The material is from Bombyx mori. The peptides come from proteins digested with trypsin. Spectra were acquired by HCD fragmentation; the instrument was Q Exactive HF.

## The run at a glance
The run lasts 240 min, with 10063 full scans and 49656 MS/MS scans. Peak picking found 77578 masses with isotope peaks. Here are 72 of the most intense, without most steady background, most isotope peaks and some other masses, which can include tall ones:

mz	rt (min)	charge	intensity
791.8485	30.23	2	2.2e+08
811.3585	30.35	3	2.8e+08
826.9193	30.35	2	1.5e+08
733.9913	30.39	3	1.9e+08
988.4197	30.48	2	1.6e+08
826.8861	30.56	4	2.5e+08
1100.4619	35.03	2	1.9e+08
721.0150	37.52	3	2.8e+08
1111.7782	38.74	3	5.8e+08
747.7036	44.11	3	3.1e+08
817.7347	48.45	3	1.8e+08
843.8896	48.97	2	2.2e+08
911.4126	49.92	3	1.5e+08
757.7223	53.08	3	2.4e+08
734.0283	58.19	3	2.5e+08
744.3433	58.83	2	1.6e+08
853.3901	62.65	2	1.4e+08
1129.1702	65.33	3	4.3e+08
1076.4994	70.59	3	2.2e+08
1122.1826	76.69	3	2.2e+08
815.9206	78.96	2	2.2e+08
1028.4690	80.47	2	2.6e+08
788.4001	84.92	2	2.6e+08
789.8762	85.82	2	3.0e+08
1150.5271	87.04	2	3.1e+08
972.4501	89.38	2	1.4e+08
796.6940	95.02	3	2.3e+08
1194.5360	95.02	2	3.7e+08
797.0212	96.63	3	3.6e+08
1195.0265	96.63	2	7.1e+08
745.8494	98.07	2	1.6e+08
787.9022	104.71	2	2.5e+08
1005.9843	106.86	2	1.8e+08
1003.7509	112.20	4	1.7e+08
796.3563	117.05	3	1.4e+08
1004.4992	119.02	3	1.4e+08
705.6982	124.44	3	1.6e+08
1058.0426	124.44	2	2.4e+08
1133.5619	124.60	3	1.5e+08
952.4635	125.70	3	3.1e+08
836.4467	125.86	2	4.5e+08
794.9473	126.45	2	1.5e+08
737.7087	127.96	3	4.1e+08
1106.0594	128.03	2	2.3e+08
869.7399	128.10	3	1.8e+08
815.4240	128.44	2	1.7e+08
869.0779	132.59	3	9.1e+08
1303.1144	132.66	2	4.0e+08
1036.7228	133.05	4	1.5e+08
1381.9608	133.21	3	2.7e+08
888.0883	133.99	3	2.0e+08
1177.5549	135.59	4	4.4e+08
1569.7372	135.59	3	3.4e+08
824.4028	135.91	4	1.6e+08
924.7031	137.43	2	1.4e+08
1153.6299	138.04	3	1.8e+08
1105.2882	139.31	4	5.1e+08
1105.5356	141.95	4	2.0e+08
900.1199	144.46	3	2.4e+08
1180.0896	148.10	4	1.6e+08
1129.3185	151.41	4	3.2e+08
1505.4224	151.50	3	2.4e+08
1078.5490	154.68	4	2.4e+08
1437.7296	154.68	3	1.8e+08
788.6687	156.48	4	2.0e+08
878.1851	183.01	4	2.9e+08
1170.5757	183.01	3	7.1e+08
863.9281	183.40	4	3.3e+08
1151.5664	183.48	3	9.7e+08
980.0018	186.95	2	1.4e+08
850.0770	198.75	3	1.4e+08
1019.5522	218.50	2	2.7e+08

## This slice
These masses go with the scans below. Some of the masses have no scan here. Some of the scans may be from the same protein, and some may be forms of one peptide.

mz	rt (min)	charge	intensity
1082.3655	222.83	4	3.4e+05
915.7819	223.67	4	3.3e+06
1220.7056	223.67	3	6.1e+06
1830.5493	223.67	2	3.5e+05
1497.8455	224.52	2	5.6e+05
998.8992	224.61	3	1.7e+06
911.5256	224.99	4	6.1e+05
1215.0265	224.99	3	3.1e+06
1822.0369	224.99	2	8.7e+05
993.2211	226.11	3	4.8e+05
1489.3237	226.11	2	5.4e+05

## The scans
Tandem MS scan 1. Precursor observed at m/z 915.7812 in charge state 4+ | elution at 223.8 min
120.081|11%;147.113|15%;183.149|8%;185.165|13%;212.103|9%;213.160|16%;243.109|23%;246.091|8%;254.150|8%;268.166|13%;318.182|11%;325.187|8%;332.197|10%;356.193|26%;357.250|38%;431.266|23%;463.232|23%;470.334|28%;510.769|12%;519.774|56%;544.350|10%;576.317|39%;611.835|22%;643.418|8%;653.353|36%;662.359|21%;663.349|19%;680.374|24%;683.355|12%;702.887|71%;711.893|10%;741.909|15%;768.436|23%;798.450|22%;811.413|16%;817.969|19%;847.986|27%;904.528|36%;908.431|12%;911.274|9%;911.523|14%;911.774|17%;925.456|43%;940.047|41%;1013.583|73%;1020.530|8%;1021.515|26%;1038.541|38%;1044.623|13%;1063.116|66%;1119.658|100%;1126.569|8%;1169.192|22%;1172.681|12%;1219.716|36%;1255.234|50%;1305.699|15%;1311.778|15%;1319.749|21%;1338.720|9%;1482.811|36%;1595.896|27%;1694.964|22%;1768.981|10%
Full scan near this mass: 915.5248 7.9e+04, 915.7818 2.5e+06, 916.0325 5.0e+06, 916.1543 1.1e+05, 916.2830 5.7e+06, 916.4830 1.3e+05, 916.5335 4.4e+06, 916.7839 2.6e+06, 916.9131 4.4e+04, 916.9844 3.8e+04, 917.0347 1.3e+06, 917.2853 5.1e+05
Match: QNLPNLMNLLATVLVFAIVIYFQGFRVDLPIK
Reliability: near certain, 99%
Source protein: Transport protein Sec61 alpha subunit (733068, Q19AA9)
Marked peaks:
| m/z | ion |
|---|---|
| 120.081 | imm F |
| 147.113 | y1 |
| 185.165 | int(VL-CO) |
| 212.103 | int(PN) |
| 213.160 | int(VL) |
| 243.109 | b2 |
| 246.091 | int(MN) |
| 318.182 | int(VFA) |
| 325.187 | int(NLP) |
| 332.197 | int(FAI) |
| 356.193 | b3 |
| 357.250 | y3 |
| 431.266 | int(LVFA) |
| 470.334 | y4 |
| 662.359 | b6-H2O |
| 663.349 | b6-NH3 |
| 680.374 | b6 |
| 683.355 | int(PNLMNL) |
| 741.909 | y12(2+) |
| 798.450 | y13(2+) |
| 811.413 | b7 |
| 847.986 | y14(2+) |
| 904.528 | y15(2+) |
| 908.431 | b8-NH3 |
| 911.274 | parent-H2O(4+) |
| 911.523 | parent-NH3(4+) |
| 911.774 | parent-NH3(4+) M+1 |
| 925.456 | b8 |
| 940.047 | y16(2+) |
| 1013.583 | y17(2+) |
| 1020.530 | b9-H2O |
| 1021.515 | b9-NH3 |
| 1038.541 | b9 |
| 1044.623 | y9 |
| 1063.116 | y18(2+) |
| 1119.658 | y19(2+) |
| 1169.192 | y20(2+) |
| 1172.681 | y10 |
| 1219.716 | y21(2+) |
| 1255.234 | y22(2+) |
| 1305.699 | b12-H2O |
| 1311.778 | y23(2+) |
| 1319.749 | y11 |
| 1482.811 | y12 |
| 1595.896 | y13 |
| 1694.964 | y14 |

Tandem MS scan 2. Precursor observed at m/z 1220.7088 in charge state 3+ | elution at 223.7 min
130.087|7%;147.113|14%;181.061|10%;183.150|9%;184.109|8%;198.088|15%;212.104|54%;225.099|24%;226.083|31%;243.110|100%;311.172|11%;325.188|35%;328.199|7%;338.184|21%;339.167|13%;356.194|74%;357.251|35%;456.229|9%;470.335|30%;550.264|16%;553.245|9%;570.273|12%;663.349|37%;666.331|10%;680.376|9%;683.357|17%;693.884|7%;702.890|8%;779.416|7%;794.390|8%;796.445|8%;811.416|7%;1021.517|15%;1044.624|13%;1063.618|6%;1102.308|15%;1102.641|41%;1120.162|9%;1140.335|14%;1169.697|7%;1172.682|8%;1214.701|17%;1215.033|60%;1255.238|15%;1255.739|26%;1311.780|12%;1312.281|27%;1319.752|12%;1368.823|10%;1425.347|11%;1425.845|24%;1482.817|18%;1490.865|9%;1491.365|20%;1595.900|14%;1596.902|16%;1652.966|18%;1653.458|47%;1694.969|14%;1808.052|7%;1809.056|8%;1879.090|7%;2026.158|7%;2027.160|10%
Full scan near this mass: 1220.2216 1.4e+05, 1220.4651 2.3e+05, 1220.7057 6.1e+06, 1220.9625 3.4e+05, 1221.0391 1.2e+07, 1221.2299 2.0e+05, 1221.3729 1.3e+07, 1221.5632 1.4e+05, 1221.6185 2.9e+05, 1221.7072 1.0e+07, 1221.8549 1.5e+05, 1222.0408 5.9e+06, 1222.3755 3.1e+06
The same neutral mass as scan 1, in a different charge state and at about the same time. Recurring here: that scan's y9, y10, y11, y12, y13, y14, y22(2+) and y23(2+).
Match: QNLPNLMNLLATVLVFAIVIYFQGFRVDLPIK
Reliability: near certain, 99%
Source protein: Transport protein Sec61 alpha subunit (733068, Q19AA9)
Marked peaks:
| m/z | ion |
|---|---|
| 130.087 | y1-NH3 |
| 147.113 | y1 |
| 184.109 | int(PN-CO) |
| 212.104 | int(PN) |
| 225.099 | b2-H2O |
| 226.083 | b2-NH3 |
| 243.110 | b2 |
| 325.188 | int(NLP) |
| 328.199 | a3 |
| 338.184 | b3-H2O |
| 339.167 | b3-NH3 |
| 356.194 | b3 |
| 357.251 | y3 |
| 456.229 | int(PNLM) |
| 470.335 | y4 |
| 550.264 | b5-NH3 |
| 570.273 | int(PNLMN) |
| 663.349 | b6-NH3 |
| 680.376 | b6 |
| 683.357 | int(PNLMNL) |
| 794.390 | b7-NH3 |
| 811.416 | b7 |
| 1021.517 | b9-NH3 |
| 1044.624 | y9 |
| 1102.308 | y29(3+) |
| 1102.641 | y29(3+) M+1 |
| 1172.682 | y10 |
| 1214.701 | parent-H2O(3+) |
| 1215.033 | parent-NH3(3+) |
| 1255.238 | y22(2+) |
| 1255.739 | y22(2+) M+1 |
| 1311.780 | y23(2+) |
| 1312.281 | y23(2+) M+1 |
| 1319.752 | y11 |
| 1425.347 | y25(2+) |
| 1425.845 | y25(2+) M+1 |
| 1482.817 | y12 |
| 1490.865 | y26(2+) |
| 1491.365 | y26(2+) M+1 |
| 1595.900 | y13 |
| 1596.902 | y13 M+1 |
| 1652.966 | y29(2+) |
| 1653.458 | y29(2+) M+1 |
| 1694.969 | y14 |
| 1808.052 | y15 |
| 1809.056 | y15 M+1 |
| 1879.090 | y16 |
| 2026.158 | y17 |
| 2027.160 | y17 M+1 |

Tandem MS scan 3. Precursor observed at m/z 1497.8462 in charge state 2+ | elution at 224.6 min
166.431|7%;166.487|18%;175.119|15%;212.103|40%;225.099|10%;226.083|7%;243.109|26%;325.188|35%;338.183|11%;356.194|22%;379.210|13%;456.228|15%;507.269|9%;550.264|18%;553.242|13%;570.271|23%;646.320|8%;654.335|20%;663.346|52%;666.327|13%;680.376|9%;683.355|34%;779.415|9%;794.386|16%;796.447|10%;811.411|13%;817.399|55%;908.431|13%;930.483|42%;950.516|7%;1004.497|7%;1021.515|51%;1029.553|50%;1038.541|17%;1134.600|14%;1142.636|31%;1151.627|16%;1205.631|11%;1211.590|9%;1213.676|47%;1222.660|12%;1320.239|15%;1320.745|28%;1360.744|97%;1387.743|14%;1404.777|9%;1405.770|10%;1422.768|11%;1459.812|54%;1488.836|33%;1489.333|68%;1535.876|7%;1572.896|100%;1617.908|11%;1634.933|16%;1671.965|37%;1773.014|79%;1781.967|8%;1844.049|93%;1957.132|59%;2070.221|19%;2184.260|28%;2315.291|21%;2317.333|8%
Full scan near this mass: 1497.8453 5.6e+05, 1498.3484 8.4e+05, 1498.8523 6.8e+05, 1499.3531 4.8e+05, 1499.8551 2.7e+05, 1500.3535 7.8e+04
Against scan 1, this peptide measures about 665.42 Da lighter. Recurring here: that scan's b2, b3, b6, b7 and b9. Moved by the same mass: scan 1's y9 to 379.210 (y3 here), y10 to 507.269 (y4 here), y11 to 654.335 (y5 here), y12 to 817.399 (y6 here), y13 to 930.483 (y7 here).
Match: QNLPNLMNLLATVLVFAIVIYFQGFR
Reliability: near certain, 99%
Source protein: Transport protein Sec61 alpha subunit (733068, Q19AA9)
Marked peaks:
| m/z | ion |
|---|---|
| 175.119 | y1 |
| 212.103 | int(PN) |
| 225.099 | b2-H2O |
| 226.083 | b2-NH3 |
| 243.109 | b2 |
| 325.188 | int(NLP) |
| 338.183 | b3-H2O |
| 356.194 | b3 |
| 379.210 | y3 |
| 456.228 | int(PNLM) |
| 507.269 | y4 |
| 550.264 | b5-NH3 |
| 570.271 | int(PNLMN) |
| 654.335 | y5 |
| 663.346 | b6-NH3 |
| 680.376 | b6 |
| 683.355 | int(PNLMNL) |
| 794.386 | b7-NH3 |
| 811.411 | b7 |
| 817.399 | y6 |
| 908.431 | b8-NH3 |
| 930.483 | y7 |
| 1021.515 | b9-NH3 |
| 1029.553 | y8 |
| 1038.541 | b9 |
| 1134.600 | b10-NH3 |
| 1142.636 | y9 |
| 1151.627 | b10 |
| 1205.631 | b11-NH3 |
| 1213.676 | y10 |
| 1222.660 | b11 |
| 1320.239 | y23(2+) |
| 1320.745 | y23(2+) M+1 |
| 1360.744 | y11 |
| 1404.777 | b13-H2O |
| 1405.770 | b13-H2O M+1 |
| 1422.768 | b13 |
| 1459.812 | y12 |
| 1488.836 | parent-H2O(2+) |
| 1489.333 | parent-NH3(2+) |
| 1535.876 | b14 |
| 1572.896 | y13 |
| 1617.908 | b15-NH3 |
| 1634.933 | b15 |
| 1671.965 | y14 |
| 1773.014 | y15 |
| 1844.049 | y16 |
| 1957.132 | y17 |
| 2070.221 | y18 |
| 2184.260 | y19 |
| 2315.291 | y20 |

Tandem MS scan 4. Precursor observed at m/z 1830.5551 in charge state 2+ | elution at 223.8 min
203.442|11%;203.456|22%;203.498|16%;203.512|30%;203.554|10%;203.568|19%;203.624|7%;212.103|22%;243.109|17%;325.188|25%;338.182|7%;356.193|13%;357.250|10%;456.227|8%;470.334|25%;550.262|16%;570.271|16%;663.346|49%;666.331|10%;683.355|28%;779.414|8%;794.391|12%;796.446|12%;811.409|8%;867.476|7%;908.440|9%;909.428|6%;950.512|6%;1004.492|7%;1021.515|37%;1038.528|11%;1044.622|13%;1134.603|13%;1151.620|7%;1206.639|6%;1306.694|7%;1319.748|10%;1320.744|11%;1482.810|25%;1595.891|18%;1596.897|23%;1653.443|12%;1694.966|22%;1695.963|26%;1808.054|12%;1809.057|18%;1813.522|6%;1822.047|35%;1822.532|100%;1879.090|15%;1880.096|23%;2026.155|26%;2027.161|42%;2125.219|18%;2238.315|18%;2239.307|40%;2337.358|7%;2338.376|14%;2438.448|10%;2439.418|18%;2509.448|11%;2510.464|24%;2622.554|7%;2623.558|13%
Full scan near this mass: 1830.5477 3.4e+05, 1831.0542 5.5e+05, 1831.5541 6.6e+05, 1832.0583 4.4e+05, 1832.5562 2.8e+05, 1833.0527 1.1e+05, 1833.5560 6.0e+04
The same neutral mass as scan 1, in a different charge state and at about the same time. Shared peaks include that scan's b9, y3, y4, y9, y11, y12, y13 and y14.
Match: QNLPNLMNLLATVLVFAIVIYFQGFRVDLPIK
Reliability: near certain, 99%
Source protein: Transport protein Sec61 alpha subunit (733068, Q19AA9)
Marked peaks:
| m/z | ion |
|---|---|
| 212.103 | int(PN) |
| 243.109 | b2 |
| 325.188 | int(NLP) |
| 338.182 | b3-H2O |
| 356.193 | b3 |
| 357.250 | y3 |
| 456.227 | int(PNLM) |
| 470.334 | y4 |
| 550.262 | b5-NH3 |
| 570.271 | int(PNLMN) |
| 663.346 | b6-NH3 |
| 683.355 | int(PNLMNL) |
| 794.391 | b7-NH3 |
| 811.409 | b7 |
| 908.440 | b8-NH3 |
| 1021.515 | b9-NH3 |
| 1038.528 | b9 |
| 1044.622 | y9 |
| 1134.603 | b10-NH3 |
| 1151.620 | b10 |
| 1306.694 | b12-NH3 |
| 1319.748 | y11 |
| 1320.744 | y11 M+1 |
| 1482.810 | y12 |
| 1595.891 | y13 |
| 1596.897 | y13 M+1 |
| 1694.966 | y14 |
| 1695.963 | y14 M+1 |
| 1808.054 | y15 |
| 1809.057 | y15 M+1 |
| 1822.047 | parent-NH3(2+) |
| 1879.090 | y16 |
| 1880.096 | y16 M+1 |
| 2026.155 | y17 |
| 2027.161 | y17 M+1 |
| 2125.219 | y18 |
| 2238.315 | y19 |
| 2239.307 | y19 M+1 |
| 2337.358 | y20 |
| 2338.376 | y20 M+1 |
| 2438.448 | y21 |
| 2509.448 | y22 |
| 2510.464 | y22 M+1 |
| 2622.554 | y23 |
| 2623.558 | y23 M+1 |

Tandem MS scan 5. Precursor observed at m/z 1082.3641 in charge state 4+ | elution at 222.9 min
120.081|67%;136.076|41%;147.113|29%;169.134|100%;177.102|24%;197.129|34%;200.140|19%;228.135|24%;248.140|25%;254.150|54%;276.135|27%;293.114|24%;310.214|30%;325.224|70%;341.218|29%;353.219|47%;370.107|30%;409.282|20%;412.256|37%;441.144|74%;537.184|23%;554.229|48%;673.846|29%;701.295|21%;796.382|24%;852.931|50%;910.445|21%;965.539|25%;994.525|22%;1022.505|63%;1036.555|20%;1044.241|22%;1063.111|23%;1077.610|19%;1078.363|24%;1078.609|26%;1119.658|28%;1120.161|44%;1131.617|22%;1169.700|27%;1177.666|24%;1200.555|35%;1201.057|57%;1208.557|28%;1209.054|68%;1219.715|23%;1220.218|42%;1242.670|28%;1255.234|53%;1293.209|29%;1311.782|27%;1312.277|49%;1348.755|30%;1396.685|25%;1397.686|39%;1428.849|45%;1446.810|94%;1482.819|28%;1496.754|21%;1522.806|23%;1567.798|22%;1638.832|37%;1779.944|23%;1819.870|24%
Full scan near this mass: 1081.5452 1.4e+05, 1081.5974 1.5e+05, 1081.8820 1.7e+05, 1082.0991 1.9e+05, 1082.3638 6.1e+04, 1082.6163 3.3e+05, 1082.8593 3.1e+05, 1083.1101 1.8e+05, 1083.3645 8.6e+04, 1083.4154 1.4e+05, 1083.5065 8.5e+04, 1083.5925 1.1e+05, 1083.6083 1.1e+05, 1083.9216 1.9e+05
Compared with scan 2, this peptide measures about 666.32 Da heavier. Shared peaks include scan 2's y1, y12, y22(2+) and y23(2+). Moved by the same mass: that scan's b3 to 1022.505 (b8 here).
Match: EAFYRQNLPNLMNLLATVLVFAIVIYFQGFRVDLPIK
Reliability: very likely, 90%
Source protein: Transport protein Sec61 alpha subunit (733068, Q19AA9)
Marked peaks:
| m/z | ion |
|---|---|
| 120.081 | imm F |
| 136.076 | imm Y |
| 147.113 | y1 |
| 341.218 | int(NLL) |
| 412.256 | y7-NH3(2+) |
| 673.846 | b11(2+) |
| 796.382 | b13(2+) |
| 852.931 | b14(2+) |
| 1022.505 | b8 |
| 1063.111 | y18(2+) |
| 1119.658 | y19(2+) |
| 1120.161 | y19(2+) M+1 |
| 1219.715 | y21(2+) |
| 1220.218 | y21(2+) M+1 |
| 1255.234 | y22(2+) |
| 1311.782 | y23(2+) |
| 1312.277 | y23(2+) M+1 |
| 1482.819 | y12 |

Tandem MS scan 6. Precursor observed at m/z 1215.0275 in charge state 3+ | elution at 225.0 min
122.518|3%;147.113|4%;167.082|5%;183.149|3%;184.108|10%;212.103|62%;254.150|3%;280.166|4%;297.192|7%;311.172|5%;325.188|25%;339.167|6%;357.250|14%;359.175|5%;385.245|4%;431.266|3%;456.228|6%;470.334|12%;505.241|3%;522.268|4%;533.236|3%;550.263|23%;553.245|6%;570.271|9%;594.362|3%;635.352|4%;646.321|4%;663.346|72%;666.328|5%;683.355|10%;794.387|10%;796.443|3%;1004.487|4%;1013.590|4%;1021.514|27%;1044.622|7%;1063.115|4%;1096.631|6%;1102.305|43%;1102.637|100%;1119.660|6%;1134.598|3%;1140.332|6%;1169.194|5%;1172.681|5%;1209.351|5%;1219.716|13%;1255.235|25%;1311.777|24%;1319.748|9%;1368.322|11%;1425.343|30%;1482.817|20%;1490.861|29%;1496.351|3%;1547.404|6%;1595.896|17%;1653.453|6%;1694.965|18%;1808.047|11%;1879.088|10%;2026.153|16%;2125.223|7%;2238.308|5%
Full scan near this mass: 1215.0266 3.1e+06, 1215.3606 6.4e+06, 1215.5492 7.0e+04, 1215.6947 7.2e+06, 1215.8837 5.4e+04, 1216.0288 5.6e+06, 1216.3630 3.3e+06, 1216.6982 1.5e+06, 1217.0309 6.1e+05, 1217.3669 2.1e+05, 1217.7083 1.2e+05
Compared with scan 4, this peptide measures about 17.03 Da lighter. Recurring here: that scan's y12, y13, y14, y15, y16, y17, y18 and y19. Moved by the same mass: that scan's b3 to 339.167, b7 to 794.387, b9 to 1021.514, b10 to 1134.598.
Match: [-17.0265]-QNLPNLMNLLATVLVFAIVIYFQGFRVDLPIK
Reliability: near certain, 99%
Source protein: Transport protein Sec61 alpha subunit (733068, Q19AA9)
Marked peaks:
| m/z | ion |
|---|---|
| 147.113 | y1 |
| 184.108 | int(PN-CO) |
| 212.103 | int(PN) |
| 311.172 | a3 |
| 325.188 | int(NLP) |
| 339.167 | b3 |
| 357.250 | y3 |
| 359.175 | int(NLM) |
| 385.245 | int(LATV) |
| 431.266 | int(LVFA) |
| 456.228 | int(PNLM) |
| 470.334 | y4 |
| 522.268 | a5 |
| 533.236 | b5-NH3 |
| 550.263 | b5 |
| 570.271 | int(PNLMN) |
| 635.352 | a6 |
| 646.321 | b6-NH3 |
| 663.346 | b6 |
| 683.355 | int(PNLMNL) |
| 794.387 | b7 |
| 1004.487 | b9-NH3 |
| 1013.590 | y17(2+) |
| 1021.514 | b9 |
| 1044.622 | y9 |
| 1063.115 | y18(2+) |
| 1102.305 | y29(3+) |
| 1102.637 | y29(3+) M+1 |
| 1119.660 | y19(2+) |
| 1134.598 | b10 |
| 1169.194 | y20(2+) |
| 1172.681 | y10 |
| 1209.351 | parent-NH3(3+) |
| 1219.716 | y21(2+) |
| 1255.235 | y22(2+) |
| 1311.777 | y23(2+) |
| 1319.748 | y11 |
| 1368.322 | y24(2+) |
| 1425.343 | y25(2+) |
| 1482.817 | y12 |
| 1490.861 | y26(2+) |
| 1547.404 | y27(2+) |
| 1595.896 | y13 |
| 1694.965 | y14 |
| 1808.047 | y15 |
| 1879.088 | y16 |
| 2026.153 | y17 |
| 2125.223 | y18 |
| 2238.308 | y19 |

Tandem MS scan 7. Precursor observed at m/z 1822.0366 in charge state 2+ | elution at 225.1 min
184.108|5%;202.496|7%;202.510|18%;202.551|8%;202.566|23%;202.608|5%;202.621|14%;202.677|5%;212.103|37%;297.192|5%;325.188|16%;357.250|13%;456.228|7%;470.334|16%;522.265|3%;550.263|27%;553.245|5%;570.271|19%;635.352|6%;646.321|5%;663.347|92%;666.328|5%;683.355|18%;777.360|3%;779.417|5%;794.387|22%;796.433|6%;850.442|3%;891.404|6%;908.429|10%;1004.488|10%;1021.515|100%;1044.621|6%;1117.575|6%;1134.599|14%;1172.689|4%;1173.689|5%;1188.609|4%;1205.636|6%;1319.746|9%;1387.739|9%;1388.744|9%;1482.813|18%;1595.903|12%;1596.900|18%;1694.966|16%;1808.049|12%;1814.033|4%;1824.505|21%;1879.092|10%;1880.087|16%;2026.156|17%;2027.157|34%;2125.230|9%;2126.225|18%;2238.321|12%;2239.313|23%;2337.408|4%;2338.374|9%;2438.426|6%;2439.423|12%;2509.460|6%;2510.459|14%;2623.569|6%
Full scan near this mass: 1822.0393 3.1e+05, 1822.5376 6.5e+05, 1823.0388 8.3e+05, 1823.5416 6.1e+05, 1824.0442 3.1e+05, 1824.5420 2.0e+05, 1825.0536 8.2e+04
Same neutral mass as scan 6, in a different charge state and at about the same time. Shared peaks include scan 6's y12, y13, y14, y15, y16, y17, y18 and y19.
Match: [-17.0265]-QNLPNLMNLLATVLVFAIVIYFQGFRVDLPIK
Reliability: near certain, 99%
Source protein: Transport protein Sec61 alpha subunit (733068, Q19AA9)
Marked peaks:
| m/z | ion |
|---|---|
| 184.108 | int(PN-CO) |
| 212.103 | int(PN) |
| 325.188 | int(NLP) |
| 357.250 | y3 |
| 456.228 | int(PNLM) |
| 470.334 | y4 |
| 522.265 | a5 |
| 550.263 | b5 |
| 570.271 | int(PNLMN) |
| 635.352 | a6 |
| 646.321 | b6-NH3 |
| 663.347 | b6 |
| 683.355 | int(PNLMNL) |
| 777.360 | b7-NH3 |
| 794.387 | b7 |
| 891.404 | b8-NH3 |
| 908.429 | b8 |
| 1004.488 | b9-NH3 |
| 1021.515 | b9 |
| 1044.621 | y9 |
| 1117.575 | b10-NH3 |
| 1134.599 | b10 |
| 1172.689 | y10 |
| 1173.689 | y10 M+1 |
| 1188.609 | b11-NH3 |
| 1205.636 | b11 |
| 1319.746 | y11 |
| 1387.739 | b13-H2O |
| 1388.744 | b13-H2O M+1 |
| 1482.813 | y12 |
| 1595.903 | y13 |
| 1596.900 | y13 M+1 |
| 1694.966 | y14 |
| 1808.049 | y15 |
| 1879.092 | y16 |
| 1880.087 | y16 M+1 |
| 2026.156 | y17 |
| 2027.157 | y17 M+1 |
| 2125.230 | y18 |
| 2126.225 | y18 M+1 |
| 2238.321 | y19 |
| 2239.313 | y19 M+1 |
| 2438.426 | y21 |
| 2439.423 | y21 M+1 |
| 2509.460 | y22 |
| 2510.459 | y22 M+1 |

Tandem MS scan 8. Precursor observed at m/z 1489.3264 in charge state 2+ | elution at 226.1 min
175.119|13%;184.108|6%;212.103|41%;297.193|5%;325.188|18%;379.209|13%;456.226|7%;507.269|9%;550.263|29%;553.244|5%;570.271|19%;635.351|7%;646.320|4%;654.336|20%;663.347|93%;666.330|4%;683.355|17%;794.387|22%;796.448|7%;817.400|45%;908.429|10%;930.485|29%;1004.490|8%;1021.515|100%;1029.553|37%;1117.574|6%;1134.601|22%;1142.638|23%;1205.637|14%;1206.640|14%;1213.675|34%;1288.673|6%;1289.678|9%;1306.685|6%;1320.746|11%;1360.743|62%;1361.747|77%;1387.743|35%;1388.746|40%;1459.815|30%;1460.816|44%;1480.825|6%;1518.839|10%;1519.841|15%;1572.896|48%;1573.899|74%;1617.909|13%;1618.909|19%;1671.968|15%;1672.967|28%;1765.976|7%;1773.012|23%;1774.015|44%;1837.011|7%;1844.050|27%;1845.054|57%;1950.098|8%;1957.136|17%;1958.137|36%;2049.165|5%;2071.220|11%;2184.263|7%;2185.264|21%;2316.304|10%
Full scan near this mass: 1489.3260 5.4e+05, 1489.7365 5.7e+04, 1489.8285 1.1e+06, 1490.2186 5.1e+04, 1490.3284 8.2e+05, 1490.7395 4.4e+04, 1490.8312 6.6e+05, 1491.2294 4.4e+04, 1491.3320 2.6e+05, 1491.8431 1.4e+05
Compared with scan 3, this peptide measures about 17.04 Da lighter. The peaks in common include that scan's y11, y12, y13, y14, y15, y16, y17 and y19. Shifted by that mass: scan 3's b6 to 663.347, b7 to 794.387, b9 to 1021.515, b10 to 1134.601, b11 to 1205.637.
Match: [-17.0265]-QNLPNLMNLLATVLVFAIVIYFQGFR
Reliability: near certain, 99%
Source protein: Transport protein Sec61 alpha subunit (733068, Q19AA9)
Marked peaks:
| m/z | ion |
|---|---|
| 175.119 | y1 |
| 184.108 | int(PN-CO) |
| 212.103 | int(PN) |
| 325.188 | int(NLP) |
| 379.209 | y3 |
| 456.226 | int(PNLM) |
| 507.269 | y4 |
| 550.263 | b5 |
| 570.271 | int(PNLMN) |
| 635.351 | a6 |
| 646.320 | b6-NH3 |
| 654.336 | y5 |
| 663.347 | b6 |
| 683.355 | int(PNLMNL) |
| 794.387 | b7 |
| 817.400 | y6 |
| 908.429 | b8 |
| 930.485 | y7 |
| 1004.490 | b9-NH3 |
| 1021.515 | b9 |
| 1029.553 | y8 |
| 1117.574 | b10-NH3 |
| 1134.601 | b10 |
| 1142.638 | y9 |
| 1205.637 | b11 |
| 1206.640 | b11 M+1 |
| 1213.675 | y10 |
| 1288.673 | b12-H2O |
| 1289.678 | b12-H2O M+1 |
| 1306.685 | b12 |
| 1360.743 | y11 |
| 1361.747 | y11 M+1 |
| 1387.743 | b13-H2O |
| 1388.746 | b13-H2O M+1 |
| 1459.815 | y12 |
| 1460.816 | y12 M+1 |
| 1518.839 | b14 |
| 1519.841 | b14 M+1 |
| 1572.896 | y13 |
| 1573.899 | y13 M+1 |
| 1617.909 | b15 |
| 1618.909 | b15 M+1 |
| 1671.968 | y14 |
| 1672.967 | y14 M+1 |
| 1773.012 | y15 |
| 1774.015 | y15 M+1 |
| 1844.050 | y16 |
| 1845.054 | y16 M+1 |
| 1957.136 | y17 |
| 1958.137 | y17 M+1 |
| 2184.263 | y19 |

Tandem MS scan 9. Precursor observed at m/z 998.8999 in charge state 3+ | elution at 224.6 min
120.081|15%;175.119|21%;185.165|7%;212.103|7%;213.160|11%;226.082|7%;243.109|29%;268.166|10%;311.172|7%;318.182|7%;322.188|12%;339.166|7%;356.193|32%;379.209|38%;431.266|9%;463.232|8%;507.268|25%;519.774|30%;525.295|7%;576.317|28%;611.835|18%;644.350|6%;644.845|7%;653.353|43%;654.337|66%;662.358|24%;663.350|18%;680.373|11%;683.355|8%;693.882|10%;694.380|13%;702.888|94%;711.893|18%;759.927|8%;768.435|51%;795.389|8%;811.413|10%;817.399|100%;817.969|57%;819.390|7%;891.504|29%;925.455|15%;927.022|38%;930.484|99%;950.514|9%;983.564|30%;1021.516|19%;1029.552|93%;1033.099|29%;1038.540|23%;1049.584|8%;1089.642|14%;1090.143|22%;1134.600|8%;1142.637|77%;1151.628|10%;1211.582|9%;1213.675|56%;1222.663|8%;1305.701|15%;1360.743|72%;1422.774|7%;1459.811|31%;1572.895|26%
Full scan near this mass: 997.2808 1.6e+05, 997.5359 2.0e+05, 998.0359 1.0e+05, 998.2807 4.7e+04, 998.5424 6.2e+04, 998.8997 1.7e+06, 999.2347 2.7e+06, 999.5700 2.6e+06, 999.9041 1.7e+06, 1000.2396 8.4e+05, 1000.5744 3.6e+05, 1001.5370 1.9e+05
The same neutral mass as scan 3, in a different charge state and at about the same time. Recurring here: scan 3's y6, y7, y8, y9, y10, y11, y12 and y13.
Match: QNLPNLMNLLATVLVFAIVIYFQGFR
Reliability: near certain, 99%
Source protein: Transport protein Sec61 alpha subunit (733068, Q19AA9)
Marked peaks:
| m/z | ion |
|---|---|
| 120.081 | imm F |
| 175.119 | y1 |
| 185.165 | int(VL-CO) |
| 212.103 | int(PN) |
| 213.160 | int(VL) |
| 226.082 | b2-NH3 |
| 243.109 | b2 |
| 318.182 | int(VFA) |
| 322.188 | y2 |
| 339.166 | b3-NH3 |
| 356.193 | b3 |
| 379.209 | y3 |
| 431.266 | int(LVFA) |
| 507.268 | y4 |
| 654.337 | y5 |
| 662.358 | b6-H2O |
| 663.350 | b6-NH3 |
| 680.373 | b6 |
| 683.355 | int(PNLMNL) |
| 811.413 | b7 |
| 817.399 | y6 |
| 925.455 | b8 |
| 930.484 | y7 |
| 1021.516 | b9-NH3 |
| 1029.552 | y8 |
| 1038.540 | b9 |
| 1134.600 | b10-NH3 |
| 1142.637 | y9 |
| 1151.628 | b10 |
| 1213.675 | y10 |
| 1222.663 | b11 |
| 1305.701 | b12-H2O |
| 1360.743 | y11 |
| 1422.774 | b13 |
| 1459.811 | y12 |
| 1572.895 | y13 |

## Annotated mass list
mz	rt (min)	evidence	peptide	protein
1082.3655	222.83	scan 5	EAFYRQNLPNLMNLLATVLVFAIVIYFQGFRVDLPIK	Transport protein Sec61 alpha subunit (Q19AA9)
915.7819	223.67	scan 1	QNLPNLMNLLATVLVFAIVIYFQGFRVDLPIK	Transport protein Sec61 alpha subunit (Q19AA9)
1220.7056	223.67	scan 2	QNLPNLMNLLATVLVFAIVIYFQGFRVDLPIK	Transport protein Sec61 alpha subunit (Q19AA9)
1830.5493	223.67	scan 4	QNLPNLMNLLATVLVFAIVIYFQGFRVDLPIK	Transport protein Sec61 alpha subunit (Q19AA9)
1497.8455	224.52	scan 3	QNLPNLMNLLATVLVFAIVIYFQGFR	Transport protein Sec61 alpha subunit (Q19AA9)
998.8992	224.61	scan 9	QNLPNLMNLLATVLVFAIVIYFQGFR	Transport protein Sec61 alpha subunit (Q19AA9)
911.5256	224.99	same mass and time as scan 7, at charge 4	[-17.0265]-QNLPNLMNLLATVLVFAIVIYFQGFRVDLPIK	Transport protein Sec61 alpha subunit (Q19AA9)
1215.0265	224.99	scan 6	[-17.0265]-QNLPNLMNLLATVLVFAIVIYFQGFRVDLPIK	Transport protein Sec61 alpha subunit (Q19AA9)
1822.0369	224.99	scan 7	[-17.0265]-QNLPNLMNLLATVLVFAIVIYFQGFRVDLPIK	Transport protein Sec61 alpha subunit (Q19AA9)
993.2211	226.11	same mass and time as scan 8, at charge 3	[-17.0265]-QNLPNLMNLLATVLVFAIVIYFQGFR	Transport protein Sec61 alpha subunit (Q19AA9)
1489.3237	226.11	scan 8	[-17.0265]-QNLPNLMNLLATVLVFAIVIYFQGFR	Transport protein Sec61 alpha subunit (Q19AA9)

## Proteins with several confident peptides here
- Scans 1, 2, 3, 4, 5, 6, 7, 8 and 9: 3 peptides of Transport protein Sec61 alpha subunit (733068, Q19AA9). These scans cover residues 232-268 of its 476 residues.